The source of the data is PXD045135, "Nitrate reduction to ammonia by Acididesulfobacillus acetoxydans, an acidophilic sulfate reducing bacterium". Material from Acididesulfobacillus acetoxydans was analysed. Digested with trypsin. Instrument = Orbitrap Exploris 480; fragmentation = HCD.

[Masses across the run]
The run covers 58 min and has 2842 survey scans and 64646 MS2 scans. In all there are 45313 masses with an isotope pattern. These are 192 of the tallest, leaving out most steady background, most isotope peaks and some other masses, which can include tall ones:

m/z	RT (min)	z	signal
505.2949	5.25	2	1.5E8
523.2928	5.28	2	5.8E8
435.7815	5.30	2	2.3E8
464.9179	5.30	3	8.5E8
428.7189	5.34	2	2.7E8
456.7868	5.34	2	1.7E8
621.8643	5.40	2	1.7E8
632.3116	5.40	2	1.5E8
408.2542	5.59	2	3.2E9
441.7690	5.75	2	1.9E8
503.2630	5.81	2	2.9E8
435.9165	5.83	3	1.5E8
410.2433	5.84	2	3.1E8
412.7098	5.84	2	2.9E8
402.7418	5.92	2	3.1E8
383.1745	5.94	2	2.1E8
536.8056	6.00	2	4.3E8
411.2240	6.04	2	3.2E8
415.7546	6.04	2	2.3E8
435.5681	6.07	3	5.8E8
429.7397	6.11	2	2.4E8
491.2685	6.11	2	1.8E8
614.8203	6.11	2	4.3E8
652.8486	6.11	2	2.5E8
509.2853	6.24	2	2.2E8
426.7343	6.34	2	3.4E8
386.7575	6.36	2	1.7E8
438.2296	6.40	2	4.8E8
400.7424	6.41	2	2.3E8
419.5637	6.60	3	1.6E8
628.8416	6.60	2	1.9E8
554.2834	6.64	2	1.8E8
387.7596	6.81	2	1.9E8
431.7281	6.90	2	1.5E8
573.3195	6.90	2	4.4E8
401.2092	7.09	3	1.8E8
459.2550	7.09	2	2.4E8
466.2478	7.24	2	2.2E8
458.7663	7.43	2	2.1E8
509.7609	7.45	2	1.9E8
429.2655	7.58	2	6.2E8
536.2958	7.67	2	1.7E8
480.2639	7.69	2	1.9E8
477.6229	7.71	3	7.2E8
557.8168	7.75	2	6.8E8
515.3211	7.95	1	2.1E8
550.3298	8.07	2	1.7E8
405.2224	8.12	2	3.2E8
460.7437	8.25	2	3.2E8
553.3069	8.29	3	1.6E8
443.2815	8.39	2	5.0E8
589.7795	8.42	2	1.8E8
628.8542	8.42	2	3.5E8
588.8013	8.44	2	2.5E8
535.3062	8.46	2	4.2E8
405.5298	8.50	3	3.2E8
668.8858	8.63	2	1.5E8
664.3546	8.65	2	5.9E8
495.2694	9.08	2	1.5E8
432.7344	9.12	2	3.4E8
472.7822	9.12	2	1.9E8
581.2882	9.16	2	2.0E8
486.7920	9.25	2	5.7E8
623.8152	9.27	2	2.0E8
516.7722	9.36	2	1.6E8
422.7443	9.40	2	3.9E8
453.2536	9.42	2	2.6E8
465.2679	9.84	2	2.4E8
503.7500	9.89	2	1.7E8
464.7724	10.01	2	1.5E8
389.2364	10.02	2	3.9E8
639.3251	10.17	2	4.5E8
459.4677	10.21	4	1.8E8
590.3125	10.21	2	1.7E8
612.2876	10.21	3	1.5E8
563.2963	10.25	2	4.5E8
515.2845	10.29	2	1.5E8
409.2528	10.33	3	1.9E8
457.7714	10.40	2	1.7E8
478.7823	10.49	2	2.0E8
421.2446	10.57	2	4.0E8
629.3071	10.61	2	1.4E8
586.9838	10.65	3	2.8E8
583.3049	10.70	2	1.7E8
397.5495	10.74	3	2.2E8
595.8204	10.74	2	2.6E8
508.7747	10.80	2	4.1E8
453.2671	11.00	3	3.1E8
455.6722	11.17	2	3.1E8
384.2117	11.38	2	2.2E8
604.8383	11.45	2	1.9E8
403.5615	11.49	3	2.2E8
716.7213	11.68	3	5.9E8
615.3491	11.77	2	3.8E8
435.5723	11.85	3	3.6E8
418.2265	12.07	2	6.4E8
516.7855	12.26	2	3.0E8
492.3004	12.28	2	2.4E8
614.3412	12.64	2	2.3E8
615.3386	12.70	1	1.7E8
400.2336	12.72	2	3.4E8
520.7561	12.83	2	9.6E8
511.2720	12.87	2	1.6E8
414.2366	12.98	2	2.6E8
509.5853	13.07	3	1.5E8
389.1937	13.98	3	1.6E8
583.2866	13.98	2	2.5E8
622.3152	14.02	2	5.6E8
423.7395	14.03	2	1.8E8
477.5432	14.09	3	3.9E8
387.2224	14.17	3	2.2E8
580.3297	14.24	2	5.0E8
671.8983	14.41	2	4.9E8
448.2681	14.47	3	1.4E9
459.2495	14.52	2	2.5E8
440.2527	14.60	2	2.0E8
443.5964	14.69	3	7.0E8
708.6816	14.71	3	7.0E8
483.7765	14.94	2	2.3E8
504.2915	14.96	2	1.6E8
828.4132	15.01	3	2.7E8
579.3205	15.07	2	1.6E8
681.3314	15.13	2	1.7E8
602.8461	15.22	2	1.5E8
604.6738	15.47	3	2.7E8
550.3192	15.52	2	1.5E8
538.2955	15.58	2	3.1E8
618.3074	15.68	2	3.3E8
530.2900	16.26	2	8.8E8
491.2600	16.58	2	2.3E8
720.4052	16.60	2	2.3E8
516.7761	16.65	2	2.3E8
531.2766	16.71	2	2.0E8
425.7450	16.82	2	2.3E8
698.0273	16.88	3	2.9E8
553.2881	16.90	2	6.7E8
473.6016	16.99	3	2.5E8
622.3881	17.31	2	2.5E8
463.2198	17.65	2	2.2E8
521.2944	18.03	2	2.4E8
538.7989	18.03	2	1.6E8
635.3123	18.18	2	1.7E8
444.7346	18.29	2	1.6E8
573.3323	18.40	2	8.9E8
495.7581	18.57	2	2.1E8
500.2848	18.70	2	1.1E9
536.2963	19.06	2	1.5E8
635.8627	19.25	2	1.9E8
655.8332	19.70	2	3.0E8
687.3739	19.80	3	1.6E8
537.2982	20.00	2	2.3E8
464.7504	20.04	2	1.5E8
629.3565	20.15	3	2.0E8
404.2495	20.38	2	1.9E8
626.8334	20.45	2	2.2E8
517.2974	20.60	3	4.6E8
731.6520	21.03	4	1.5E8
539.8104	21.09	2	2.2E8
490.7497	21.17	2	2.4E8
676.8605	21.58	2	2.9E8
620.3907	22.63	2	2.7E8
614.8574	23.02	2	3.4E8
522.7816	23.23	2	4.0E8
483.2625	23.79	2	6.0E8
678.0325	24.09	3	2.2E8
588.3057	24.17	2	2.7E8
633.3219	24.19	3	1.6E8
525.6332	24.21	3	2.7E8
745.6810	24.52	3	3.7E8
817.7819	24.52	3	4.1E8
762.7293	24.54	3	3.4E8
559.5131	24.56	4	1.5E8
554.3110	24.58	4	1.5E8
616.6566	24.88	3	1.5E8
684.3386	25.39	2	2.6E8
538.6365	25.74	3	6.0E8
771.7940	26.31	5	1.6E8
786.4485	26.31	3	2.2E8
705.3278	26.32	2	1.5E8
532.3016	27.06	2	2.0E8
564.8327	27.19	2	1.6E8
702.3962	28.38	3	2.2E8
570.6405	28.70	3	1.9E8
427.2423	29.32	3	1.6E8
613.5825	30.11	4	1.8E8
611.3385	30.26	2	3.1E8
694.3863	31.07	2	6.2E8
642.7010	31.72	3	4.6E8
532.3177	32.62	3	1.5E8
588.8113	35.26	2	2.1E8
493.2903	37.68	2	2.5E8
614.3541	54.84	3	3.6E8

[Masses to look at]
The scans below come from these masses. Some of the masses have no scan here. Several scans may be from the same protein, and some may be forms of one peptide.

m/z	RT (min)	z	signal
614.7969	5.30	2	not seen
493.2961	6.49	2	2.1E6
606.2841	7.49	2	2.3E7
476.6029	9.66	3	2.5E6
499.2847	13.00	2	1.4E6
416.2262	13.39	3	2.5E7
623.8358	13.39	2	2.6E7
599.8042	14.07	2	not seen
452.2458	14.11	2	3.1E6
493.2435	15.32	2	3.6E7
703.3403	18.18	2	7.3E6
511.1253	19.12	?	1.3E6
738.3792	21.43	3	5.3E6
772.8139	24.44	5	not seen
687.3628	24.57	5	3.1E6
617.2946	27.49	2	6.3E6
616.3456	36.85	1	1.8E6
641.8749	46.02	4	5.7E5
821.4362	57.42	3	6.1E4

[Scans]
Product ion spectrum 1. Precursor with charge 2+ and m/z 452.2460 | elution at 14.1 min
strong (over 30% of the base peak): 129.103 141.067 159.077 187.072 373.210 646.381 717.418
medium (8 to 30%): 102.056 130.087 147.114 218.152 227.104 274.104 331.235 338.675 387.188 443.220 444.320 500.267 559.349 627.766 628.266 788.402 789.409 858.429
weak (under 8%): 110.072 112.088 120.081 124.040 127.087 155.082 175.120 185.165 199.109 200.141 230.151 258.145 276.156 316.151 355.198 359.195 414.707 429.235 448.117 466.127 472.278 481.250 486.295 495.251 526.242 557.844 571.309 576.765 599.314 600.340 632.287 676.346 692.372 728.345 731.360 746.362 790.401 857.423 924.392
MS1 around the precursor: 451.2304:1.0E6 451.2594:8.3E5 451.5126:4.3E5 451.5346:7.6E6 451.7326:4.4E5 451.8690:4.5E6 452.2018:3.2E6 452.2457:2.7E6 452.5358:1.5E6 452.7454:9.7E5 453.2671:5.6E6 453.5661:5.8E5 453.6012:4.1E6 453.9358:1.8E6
Peak assignments: 147.11 = y1, 218.15 = y2, 331.24 = y3, 444.32 = y4, 559.35 = y5, 646.38 = y6, 717.42 = y7, 187.07 = b2, 129.10 = y1-H2O, 130.09 = y1-NH3, 200.14 = y2-H2O, 159.08 = a2, 274.10 = int(ASD), 316.15 = int(SDL), 387.19 = int(ASDL), 429.24 = int(SDLL), 102.06 = imm(E)
Rank 1: GEASDLLAK (99%)
Protein: Alanine--tRNA ligase (alaS, A0A8S0WYL7)

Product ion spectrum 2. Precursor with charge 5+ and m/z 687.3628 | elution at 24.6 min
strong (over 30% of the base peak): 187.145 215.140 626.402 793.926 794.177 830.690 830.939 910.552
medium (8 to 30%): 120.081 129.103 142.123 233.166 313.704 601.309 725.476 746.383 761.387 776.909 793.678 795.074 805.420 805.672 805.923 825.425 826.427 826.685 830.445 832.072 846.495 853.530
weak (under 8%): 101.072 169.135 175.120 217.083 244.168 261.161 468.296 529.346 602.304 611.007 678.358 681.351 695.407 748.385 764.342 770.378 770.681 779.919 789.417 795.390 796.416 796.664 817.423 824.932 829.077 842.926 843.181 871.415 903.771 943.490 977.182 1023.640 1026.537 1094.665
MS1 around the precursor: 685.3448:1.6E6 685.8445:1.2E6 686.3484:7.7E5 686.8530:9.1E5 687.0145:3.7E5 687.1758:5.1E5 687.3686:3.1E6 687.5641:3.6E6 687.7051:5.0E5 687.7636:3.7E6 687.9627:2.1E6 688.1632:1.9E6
Peak assignments: 175.12 = y1, 529.35 = y4, 626.40 = y5, 313.70 = y5++, 725.48 = y6, 853.53 = y7, 910.55 = y8, 1023.64 = y9, 1094.67 = y10, 846.50 = y16++, 215.14 = b2, 871.42 = b19++, 187.15 = a2, 101.07 = imm(Q)
Rank 1: ITDGGGGGRPDMAQAGGKDPGKVSEALGQVPQIIR (90%)
Protein: Alanine--tRNA ligase (alaS, A0A8S0WYL7)

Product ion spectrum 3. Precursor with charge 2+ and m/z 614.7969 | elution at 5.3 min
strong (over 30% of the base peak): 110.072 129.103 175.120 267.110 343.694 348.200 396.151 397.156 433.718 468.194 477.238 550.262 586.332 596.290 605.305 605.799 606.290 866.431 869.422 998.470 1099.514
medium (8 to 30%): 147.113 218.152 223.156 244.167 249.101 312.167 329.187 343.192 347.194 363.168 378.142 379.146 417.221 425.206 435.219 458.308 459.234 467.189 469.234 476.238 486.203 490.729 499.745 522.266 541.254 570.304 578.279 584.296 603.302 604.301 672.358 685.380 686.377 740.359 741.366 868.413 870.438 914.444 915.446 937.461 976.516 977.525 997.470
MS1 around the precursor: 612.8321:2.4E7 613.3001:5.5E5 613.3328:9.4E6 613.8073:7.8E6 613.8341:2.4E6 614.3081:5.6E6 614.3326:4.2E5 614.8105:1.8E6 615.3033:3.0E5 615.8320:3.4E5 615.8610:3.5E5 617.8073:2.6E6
Peak assignments: 175.12 = y1, 584.30 = y5, 866.43 = y8, 433.72 = y8++, 937.46 = y9, 469.23 = y9++, 363.17 = b3, 425.21 = y8-NH3++, 605.80 = p-H2O++, 606.29 = p-NH3++, 110.07 = imm(H)
Rank 1: QYAPGQHGQSR (90%)
Protein: Small ribosomal subunit protein uS4 (rpsD, A0A8S0XVB0)
Probably co-isolated: KTEGAHWQNR/2 at m/z 613.81, with 417.22 = y3, 603.30 = y4, 740.36 = y5, 997.47 = y8

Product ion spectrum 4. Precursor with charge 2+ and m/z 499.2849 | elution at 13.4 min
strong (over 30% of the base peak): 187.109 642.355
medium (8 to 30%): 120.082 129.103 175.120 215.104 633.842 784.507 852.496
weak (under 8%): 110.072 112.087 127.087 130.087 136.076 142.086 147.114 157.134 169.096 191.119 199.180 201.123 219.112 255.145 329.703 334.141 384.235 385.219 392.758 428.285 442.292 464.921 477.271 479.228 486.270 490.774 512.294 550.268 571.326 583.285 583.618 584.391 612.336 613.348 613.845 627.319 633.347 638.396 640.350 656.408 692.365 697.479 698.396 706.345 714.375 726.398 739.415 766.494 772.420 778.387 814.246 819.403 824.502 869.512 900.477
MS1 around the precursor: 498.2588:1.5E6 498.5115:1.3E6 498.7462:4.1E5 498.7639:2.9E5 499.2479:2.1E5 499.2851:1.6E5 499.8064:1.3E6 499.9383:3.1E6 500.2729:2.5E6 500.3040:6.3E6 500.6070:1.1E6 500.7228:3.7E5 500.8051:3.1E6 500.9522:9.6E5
Peak assignments: 175.12 = y1, 613.35 = y5, 385.22 = b3, 726.40 = b6, 255.15 = y2-NH3, 698.40 = a6, 490.77 = p-NH3++, 112.09 = imm(R-NH3), 120.08 = imm(F)
Rank 1: RVEPPFPR (90%)
Protein: Alanine--tRNA ligase (alaS, A0A8S0WYL7)

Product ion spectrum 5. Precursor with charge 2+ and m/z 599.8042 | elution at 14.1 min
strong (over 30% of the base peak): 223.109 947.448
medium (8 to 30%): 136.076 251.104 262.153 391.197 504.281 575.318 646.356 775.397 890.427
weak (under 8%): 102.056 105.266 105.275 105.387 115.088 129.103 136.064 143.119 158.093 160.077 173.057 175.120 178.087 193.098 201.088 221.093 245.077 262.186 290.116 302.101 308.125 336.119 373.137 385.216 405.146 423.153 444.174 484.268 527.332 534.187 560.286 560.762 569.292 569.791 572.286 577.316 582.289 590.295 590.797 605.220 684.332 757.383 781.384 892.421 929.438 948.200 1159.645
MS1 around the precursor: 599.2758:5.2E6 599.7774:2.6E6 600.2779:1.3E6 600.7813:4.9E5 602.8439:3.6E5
Peak assignments: -
Rank 1: not identified
Part of the spectrum fits: SYGDEAALESR/2 at m/z 599.27, with 175.12 = y1, 251.10 = b2, 262.15 = y2, 308.13 = b3, 391.20 = y3, 423.15 = b4, 504.28 = y4, 575.32 = y5, 646.36 = y6, 775.40 = y7, 890.43 = y8, 947.45 = y9

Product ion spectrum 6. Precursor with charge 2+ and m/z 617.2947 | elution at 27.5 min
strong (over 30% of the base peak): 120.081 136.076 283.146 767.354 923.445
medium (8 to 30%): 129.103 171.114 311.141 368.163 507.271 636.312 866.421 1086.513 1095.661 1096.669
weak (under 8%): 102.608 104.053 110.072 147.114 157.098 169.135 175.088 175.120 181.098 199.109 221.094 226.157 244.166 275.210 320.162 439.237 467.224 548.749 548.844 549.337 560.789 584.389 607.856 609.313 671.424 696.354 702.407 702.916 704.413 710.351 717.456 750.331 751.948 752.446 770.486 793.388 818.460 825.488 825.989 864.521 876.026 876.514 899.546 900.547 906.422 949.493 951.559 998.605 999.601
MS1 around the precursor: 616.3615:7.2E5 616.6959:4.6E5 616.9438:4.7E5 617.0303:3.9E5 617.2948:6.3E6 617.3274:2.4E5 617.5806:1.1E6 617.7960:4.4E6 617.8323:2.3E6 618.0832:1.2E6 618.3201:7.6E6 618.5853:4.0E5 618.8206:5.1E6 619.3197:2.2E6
Peak assignments: 175.12 = y1, 507.27 = y4, 636.31 = y5, 767.35 = y6, 866.42 = y7, 923.45 = y8, 1086.51 = y9, 311.14 = b2, 368.16 = b3, 750.33 = y6-NH3, 906.42 = y8-NH3, 283.15 = a2, 129.10 = int(GV-CO), 157.10 = int(GV), 221.09 = int(YG), 320.16 = int(YGV), 104.05 = imm(M), 120.08 = imm(F), 136.08 = imm(Y)
Rank 1: FYGVMEGQFR (99%)
Protein: Small ribosomal subunit protein uS4 (rpsD, A0A8S0XVB0)

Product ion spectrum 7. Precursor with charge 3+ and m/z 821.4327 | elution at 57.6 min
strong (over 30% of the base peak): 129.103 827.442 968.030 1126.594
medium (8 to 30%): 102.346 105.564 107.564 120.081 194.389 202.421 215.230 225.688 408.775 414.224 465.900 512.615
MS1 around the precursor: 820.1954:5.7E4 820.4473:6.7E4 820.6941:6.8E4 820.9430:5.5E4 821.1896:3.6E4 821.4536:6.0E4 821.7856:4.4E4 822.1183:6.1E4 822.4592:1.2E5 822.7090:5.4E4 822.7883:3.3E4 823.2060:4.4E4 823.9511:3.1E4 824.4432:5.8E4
Peak assignments: -
Rank 1: unknown

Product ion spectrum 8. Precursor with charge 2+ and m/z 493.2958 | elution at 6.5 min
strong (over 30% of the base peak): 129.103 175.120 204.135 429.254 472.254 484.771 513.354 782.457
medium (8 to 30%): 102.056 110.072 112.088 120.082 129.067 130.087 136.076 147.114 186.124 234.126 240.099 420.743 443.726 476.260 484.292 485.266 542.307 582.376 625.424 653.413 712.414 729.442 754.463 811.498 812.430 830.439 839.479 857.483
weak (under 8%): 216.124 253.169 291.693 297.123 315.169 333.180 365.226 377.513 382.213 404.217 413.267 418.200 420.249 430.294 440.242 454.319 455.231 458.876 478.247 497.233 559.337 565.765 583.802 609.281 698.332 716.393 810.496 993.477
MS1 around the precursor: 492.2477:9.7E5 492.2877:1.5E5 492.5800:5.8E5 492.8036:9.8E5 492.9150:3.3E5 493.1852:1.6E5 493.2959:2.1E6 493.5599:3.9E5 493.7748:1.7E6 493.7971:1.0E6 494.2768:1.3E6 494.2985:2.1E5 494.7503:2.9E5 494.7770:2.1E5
Peak assignments: 147.11 = y1, 204.14 = y2, 333.18 = y3, 404.22 = y4, 716.39 = y7, 454.32 = b4, 582.38 = b5, 291.69 = b5++, 653.41 = b6, 782.46 = b7, 839.48 = b8, 129.10 = y1-H2O, 130.09 = y1-NH3, 186.12 = y2-H2O, 315.17 = y3-H2O, 253.17 = b2-NH3, 754.46 = a7, 484.29 = p-H2O++, 102.06 = imm(E), 112.09 = imm(R-NH3)
Rank 1: IRALQAEGK (99%)
Protein: Alanine--tRNA ligase (alaS, A0A8S0WYL7)

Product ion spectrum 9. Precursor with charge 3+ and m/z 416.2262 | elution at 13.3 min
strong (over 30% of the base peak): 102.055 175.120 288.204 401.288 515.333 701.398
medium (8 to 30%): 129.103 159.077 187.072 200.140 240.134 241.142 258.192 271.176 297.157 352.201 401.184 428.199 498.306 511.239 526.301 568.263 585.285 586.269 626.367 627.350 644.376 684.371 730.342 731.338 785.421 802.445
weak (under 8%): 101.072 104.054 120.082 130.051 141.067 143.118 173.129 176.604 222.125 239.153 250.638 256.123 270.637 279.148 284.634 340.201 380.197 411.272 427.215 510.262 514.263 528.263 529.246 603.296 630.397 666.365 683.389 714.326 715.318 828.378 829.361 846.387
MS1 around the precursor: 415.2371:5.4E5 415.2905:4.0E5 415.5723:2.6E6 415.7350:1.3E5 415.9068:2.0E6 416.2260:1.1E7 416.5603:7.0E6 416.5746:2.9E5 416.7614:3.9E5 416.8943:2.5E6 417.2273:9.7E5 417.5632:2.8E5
Peak assignments: 175.12 = y1, 288.20 = y2, 401.29 = y3, 515.33 = y4, 644.38 = y5, 701.40 = y6, 802.45 = y7, 603.30 = b6, 846.39 = b8, 271.18 = y2-NH3, 498.31 = y4-NH3, 626.37 = y5-H2O, 627.35 = y5-NH3, 683.39 = y6-H2O, 684.37 = y6-NH3, 785.42 = y7-NH3, 239.15 = b2-H2O, 240.13 = b2-NH3, 120.08 = b2-H2O++, 297.16 = b3-NH3, 427.22 = b4-H2O, 428.20 = b4-NH3, 528.26 = b5-H2O, 529.25 = b5-NH3, 585.29 = b6-H2O, 586.27 = b6-NH3, 714.33 = b7-H2O, 715.32 = b7-NH3, 828.38 = b8-H2O, 829.36 = b8-NH3, 101.07 = a1, 141.07 = int(TG-H2O), 159.08 = int(TG), 187.07 = int(GE), 102.06 = imm(E), 104.05 = imm(M)
Rank 1: QKGMTGENLLR (99%)
Protein: Small ribosomal subunit protein uS4 (rpsD, A0A8S0XVB0)

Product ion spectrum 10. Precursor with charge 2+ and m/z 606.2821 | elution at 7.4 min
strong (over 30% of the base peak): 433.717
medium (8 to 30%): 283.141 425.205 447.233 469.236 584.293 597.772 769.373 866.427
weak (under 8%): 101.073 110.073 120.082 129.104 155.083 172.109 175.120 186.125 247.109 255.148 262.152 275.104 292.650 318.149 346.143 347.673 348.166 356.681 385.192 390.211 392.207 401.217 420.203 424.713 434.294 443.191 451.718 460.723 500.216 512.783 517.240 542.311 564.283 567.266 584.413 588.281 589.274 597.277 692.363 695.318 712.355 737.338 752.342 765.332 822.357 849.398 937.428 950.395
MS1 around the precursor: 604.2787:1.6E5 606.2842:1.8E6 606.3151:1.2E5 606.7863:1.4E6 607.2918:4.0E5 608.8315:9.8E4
Against scan 3, the neutral mass is about 17.03 Da lighter. Shared peaks include that scan's y1, y5, y8, y8++ and y9++. Shifted by that mass: scan 3's b3 to 346.14.
Peak assignments: 175.12 = y1, 262.15 = y2, 390.21 = y3, 447.23 = y4, 584.29 = y5, 292.65 = y5++, 712.36 = y6, 356.68 = y6++, 769.37 = y7, 385.19 = y7++, 866.43 = y8, 433.72 = y8++, 469.24 = y9++, 275.10 = b2, 346.14 = b3, 443.19 = b4, 500.22 = b5, 765.33 = b7, 822.36 = b8, 567.27 = y5-NH3, 347.67 = y6-H2O++, 348.17 = y6-NH3++, 752.34 = y7-NH3, 849.40 = y8-NH3, 424.71 = y8-H2O++, 425.21 = y8-NH3++, 460.72 = y9-NH3++, 247.11 = a2, 318.15 = a3, 737.34 = a7, 597.28 = p-H2O++, 597.77 = p-NH3++, 155.08 = int(PG), 283.14 = int(PGQ), 420.20 = int(PGQH), 101.07 = imm(Q), 110.07 = imm(H)
Rank 1: (-17.03)-QYAPGQHGQSR (99%)
Protein: Small ribosomal subunit protein uS4 (rpsD, A0A8S0XVB0)

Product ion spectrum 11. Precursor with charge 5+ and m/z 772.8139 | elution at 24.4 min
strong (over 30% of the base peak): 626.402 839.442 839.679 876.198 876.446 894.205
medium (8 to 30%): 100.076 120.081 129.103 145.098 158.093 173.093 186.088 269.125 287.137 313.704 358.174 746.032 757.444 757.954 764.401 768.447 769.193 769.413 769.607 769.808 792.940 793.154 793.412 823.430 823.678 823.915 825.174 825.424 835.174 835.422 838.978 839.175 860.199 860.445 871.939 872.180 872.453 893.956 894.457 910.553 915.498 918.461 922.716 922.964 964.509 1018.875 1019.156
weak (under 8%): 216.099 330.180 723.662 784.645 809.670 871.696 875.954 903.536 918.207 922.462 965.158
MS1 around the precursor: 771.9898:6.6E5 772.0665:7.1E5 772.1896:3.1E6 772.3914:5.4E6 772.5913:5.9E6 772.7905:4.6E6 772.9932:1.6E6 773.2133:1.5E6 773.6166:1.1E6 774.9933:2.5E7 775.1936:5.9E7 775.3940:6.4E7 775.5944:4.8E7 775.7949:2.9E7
Relative to scan 2, the neutral mass is about 427.26 Da heavier. The peaks in common include that scan's y5, y5++ and y8.
Peak assignments: 626.40 = y5, 313.70 = y5++, 910.55 = y8, 158.09 = y1-NH3, 769.19 = p-H2O^5, 769.41 = p-NH3^5, 769.61 = p-NH3^5 iso1, 769.81 = p-NH3^5 iso2
Rank 1: EVAKITDGGGGGRPDMAQAGGKDPGKVSEALGQVPQIIR (60%)
Protein: Alanine--tRNA ligase (alaS, A0A8S0WYL7), if the peptide is right

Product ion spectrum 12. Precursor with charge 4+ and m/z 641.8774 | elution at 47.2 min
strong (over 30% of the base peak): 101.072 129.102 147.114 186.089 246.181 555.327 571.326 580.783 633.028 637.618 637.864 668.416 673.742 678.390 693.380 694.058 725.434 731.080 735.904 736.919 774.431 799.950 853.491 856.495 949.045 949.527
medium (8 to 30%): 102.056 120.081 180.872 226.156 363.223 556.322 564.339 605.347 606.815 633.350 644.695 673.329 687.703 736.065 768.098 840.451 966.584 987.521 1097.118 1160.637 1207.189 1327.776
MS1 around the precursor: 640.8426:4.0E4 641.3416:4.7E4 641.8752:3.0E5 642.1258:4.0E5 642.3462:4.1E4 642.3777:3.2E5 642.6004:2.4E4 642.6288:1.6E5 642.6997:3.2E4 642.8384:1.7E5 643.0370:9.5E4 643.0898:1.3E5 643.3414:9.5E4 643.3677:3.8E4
Peak assignments: 147.11 = y1, 246.18 = y2, 564.34 = y9++, 678.39 = y11++, 735.90 = y12++, 799.95 = y13++, 856.50 = y14++, 571.33 = y14+++, 949.05 = y16++, 633.03 = y16+++, 555.33 = b5, 668.42 = b6, 725.43 = b7, 363.22 = b7++, 853.49 = b8, 966.58 = b9, 605.35 = b11++, 693.38 = b18+++, 731.08 = b19+++, 129.10 = y1-H2O, 120.08 = b2-NH3++, 637.62 = p-NH3++++, 186.09 = int(GQ), 101.07 = imm(Q), 102.06 = imm(E), 637.86 = p-NH3++++ iso1
Rank 1: RVEGLLGQIKDLDREVQQLQVK (90%)
Protein: Alanine--tRNA ligase (alaS, A0A8S0WYL7)

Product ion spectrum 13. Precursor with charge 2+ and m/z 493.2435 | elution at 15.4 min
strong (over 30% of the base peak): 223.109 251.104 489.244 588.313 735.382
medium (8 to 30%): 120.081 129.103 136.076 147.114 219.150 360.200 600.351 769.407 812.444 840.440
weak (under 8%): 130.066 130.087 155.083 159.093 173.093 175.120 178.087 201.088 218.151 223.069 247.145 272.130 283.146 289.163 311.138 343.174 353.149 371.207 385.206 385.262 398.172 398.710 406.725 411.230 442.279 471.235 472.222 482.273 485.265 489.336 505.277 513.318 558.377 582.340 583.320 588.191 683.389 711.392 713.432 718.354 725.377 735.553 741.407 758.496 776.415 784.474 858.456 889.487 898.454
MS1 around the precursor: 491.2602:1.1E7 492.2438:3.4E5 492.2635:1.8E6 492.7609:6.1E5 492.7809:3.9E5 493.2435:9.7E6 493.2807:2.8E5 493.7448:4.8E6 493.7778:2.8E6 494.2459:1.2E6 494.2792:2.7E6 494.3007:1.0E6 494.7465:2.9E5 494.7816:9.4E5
Peak assignments: 175.12 = y1, 289.16 = y2, 360.20 = y3, 489.24 = y4, 588.31 = y5, 735.38 = y6, 898.45 = y7, 251.10 = b2, 398.17 = b3, 343.17 = y3-NH3, 471.24 = y4-H2O, 472.22 = y4-NH3, 718.35 = y6-NH3, 223.11 = a2, 219.15 = int(FV-CO), 247.15 = int(FV), 283.15 = int(YF-CO), 311.14 = int(YF), 120.08 = imm(F), 136.08 = imm(Y)
Rank 1: SYFVEANR (99%)
Protein: Small ribosomal subunit protein uS4 (rpsD, A0A8S0XVB0)
Probably co-isolated: AEALSAGPLR/2 at m/z 492.78, with 201.09 = b2, 442.28 = y4, 513.32 = y5, 600.35 = y6, 713.43 = y7, 784.47 = y8

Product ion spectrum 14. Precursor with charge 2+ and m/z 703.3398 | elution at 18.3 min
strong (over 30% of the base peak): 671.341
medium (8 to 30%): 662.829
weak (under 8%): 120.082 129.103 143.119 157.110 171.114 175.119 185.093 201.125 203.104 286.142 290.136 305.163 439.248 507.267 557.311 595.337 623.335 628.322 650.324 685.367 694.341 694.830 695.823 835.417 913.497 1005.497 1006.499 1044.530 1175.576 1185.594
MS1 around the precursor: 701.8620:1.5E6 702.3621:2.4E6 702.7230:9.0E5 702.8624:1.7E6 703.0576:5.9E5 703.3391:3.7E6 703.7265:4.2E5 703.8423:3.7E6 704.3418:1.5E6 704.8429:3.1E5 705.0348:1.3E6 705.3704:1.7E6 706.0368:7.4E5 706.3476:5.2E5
Peak assignments: 175.12 = y1, 507.27 = y4, 623.34 = b5, 157.11 = y1-H2O, 305.16 = y2-NH3, 439.25 = a3, 595.34 = a5, 671.34 = p-CH4SO++, 694.34 = p-H2O++, 694.83 = p-NH3++, 120.08 = imm(F)
Rank 1: RFYGVM(+15.99)EGQFR (90%)
Protein: Small ribosomal subunit protein uS4 (rpsD, A0A8S0XVB0)

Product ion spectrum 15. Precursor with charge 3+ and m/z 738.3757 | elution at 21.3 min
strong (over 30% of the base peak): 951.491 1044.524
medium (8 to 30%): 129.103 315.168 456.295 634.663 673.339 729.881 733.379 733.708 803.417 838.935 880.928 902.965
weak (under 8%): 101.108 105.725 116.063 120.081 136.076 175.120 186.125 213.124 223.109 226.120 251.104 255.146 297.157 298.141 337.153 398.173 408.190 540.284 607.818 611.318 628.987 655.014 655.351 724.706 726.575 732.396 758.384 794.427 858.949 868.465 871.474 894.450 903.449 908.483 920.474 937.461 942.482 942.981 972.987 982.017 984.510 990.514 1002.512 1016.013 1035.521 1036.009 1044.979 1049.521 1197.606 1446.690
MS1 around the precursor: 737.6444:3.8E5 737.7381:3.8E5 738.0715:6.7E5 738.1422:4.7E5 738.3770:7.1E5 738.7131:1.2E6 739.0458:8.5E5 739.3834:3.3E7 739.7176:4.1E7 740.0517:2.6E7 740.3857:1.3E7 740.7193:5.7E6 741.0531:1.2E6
Relative to scan 13, the neutral mass is about 1227.63 Da heavier. Recurring here: that scan's b2, b3 and y1.
Peak assignments: 175.12 = y1, 990.51 = y9, 794.43 = y14++, 858.95 = y15++, 908.48 = y16++, 982.02 = y17++, 655.01 = y17+++, 251.10 = b2, 398.17 = b3, 223.11 = a2, 101.11 = imm(K), 120.08 = imm(F), 136.08 = imm(Y), 655.35 = y17+++ iso1
Rank 1: SYFVEANRQKGMTGENLLR (90%)
Protein: Small ribosomal subunit protein uS4 (rpsD, A0A8S0XVB0)

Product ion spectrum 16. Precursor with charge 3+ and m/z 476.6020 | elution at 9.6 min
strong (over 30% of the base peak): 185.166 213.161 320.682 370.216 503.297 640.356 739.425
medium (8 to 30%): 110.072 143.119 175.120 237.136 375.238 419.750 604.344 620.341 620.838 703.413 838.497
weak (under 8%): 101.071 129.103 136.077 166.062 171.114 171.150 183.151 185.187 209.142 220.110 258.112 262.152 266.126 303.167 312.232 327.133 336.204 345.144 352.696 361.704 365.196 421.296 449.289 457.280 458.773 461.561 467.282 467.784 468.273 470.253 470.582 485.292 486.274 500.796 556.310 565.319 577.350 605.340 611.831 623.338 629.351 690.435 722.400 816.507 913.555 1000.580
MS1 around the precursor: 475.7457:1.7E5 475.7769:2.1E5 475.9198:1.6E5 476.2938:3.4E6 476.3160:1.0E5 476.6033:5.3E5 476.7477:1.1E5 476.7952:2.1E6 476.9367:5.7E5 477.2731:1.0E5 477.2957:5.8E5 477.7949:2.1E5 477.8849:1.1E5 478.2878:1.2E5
Peak assignments: 503.30 = y4, 604.34 = y5, 703.41 = y6, 816.51 = y7, 913.56 = y8, 457.28 = y8++, 1000.58 = y9, 500.80 = y9++, 565.32 = y10++, 629.35 = y11++, 171.11 = b2, 129.10 = y1-H2O, 486.27 = y4-NH3, 556.31 = y10-H2O++, 620.34 = y11-H2O++, 620.84 = y11-NH3++, 143.12 = a2, 327.13 = int(QES-H2O), 345.14 = int(QES), 101.07 = imm(Q)
Rank 1: AVQESPIVTERAK (99%)
Protein: Alanine--tRNA ligase (alaS, A0A8S0WYL7)
Probably co-isolated: LVVHQLSR/2 at m/z 476.29, with 175.12 = y1, 213.16 = b2, 262.15 = y2, 312.23 = b3, 375.24 = y3, 449.29 = b4, 577.35 = b5, 640.36 = y5, 690.44 = b6, 739.43 = y6, 838.50 = y7

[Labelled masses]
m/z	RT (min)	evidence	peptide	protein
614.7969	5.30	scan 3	QYAPGQHGQSR	rpsD
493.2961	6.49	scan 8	IRALQAEGK	alaS
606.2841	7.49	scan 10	(-17.03)-QYAPGQHGQSR	rpsD
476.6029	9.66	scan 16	AVQESPIVTERAK	alaS
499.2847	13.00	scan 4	RVEPPFPR	alaS
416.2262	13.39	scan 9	QKGMTGENLLR	rpsD
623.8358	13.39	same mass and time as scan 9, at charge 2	QKGMTGENLLR	rpsD
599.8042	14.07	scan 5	not assigned	-
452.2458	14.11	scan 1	GEASDLLAK	alaS
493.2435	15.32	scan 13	SYFVEANR	rpsD
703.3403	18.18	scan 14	RFYGVM(+15.99)EGQFR	rpsD
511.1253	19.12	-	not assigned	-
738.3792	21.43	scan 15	SYFVEANRQKGMTGENLLR	rpsD
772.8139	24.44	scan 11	EVAKITDGGGGGRPDMAQAGGKDPGKVSEALGQVPQIIR (uncertain)	alaS, if the peptide is right
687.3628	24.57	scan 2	ITDGGGGGRPDMAQAGGKDPGKVSEALGQVPQIIR	alaS
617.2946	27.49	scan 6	FYGVMEGQFR	rpsD
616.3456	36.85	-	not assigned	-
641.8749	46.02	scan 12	RVEGLLGQIKDLDREVQQLQVK	alaS
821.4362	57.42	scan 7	not assigned	-

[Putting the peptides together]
- Scans 1, 2, 4, 8, 12 and 16: 6 peptides of Alanine--tRNA ligase (alaS, A0A8S0WYL7). These scans cover residues 53-60, 371-379, 437-449, 730-751, 755-763 and 837-871 of its 875 residues. Scan 11 may belong here too.
- Scans 3, 6, 9, 10, 13, 14 and 15: 6 peptides of Small ribosomal subunit protein uS4 (rpsD, A0A8S0XVB0). These scans cover residues 37-47 and 66-95 of its 209 residues.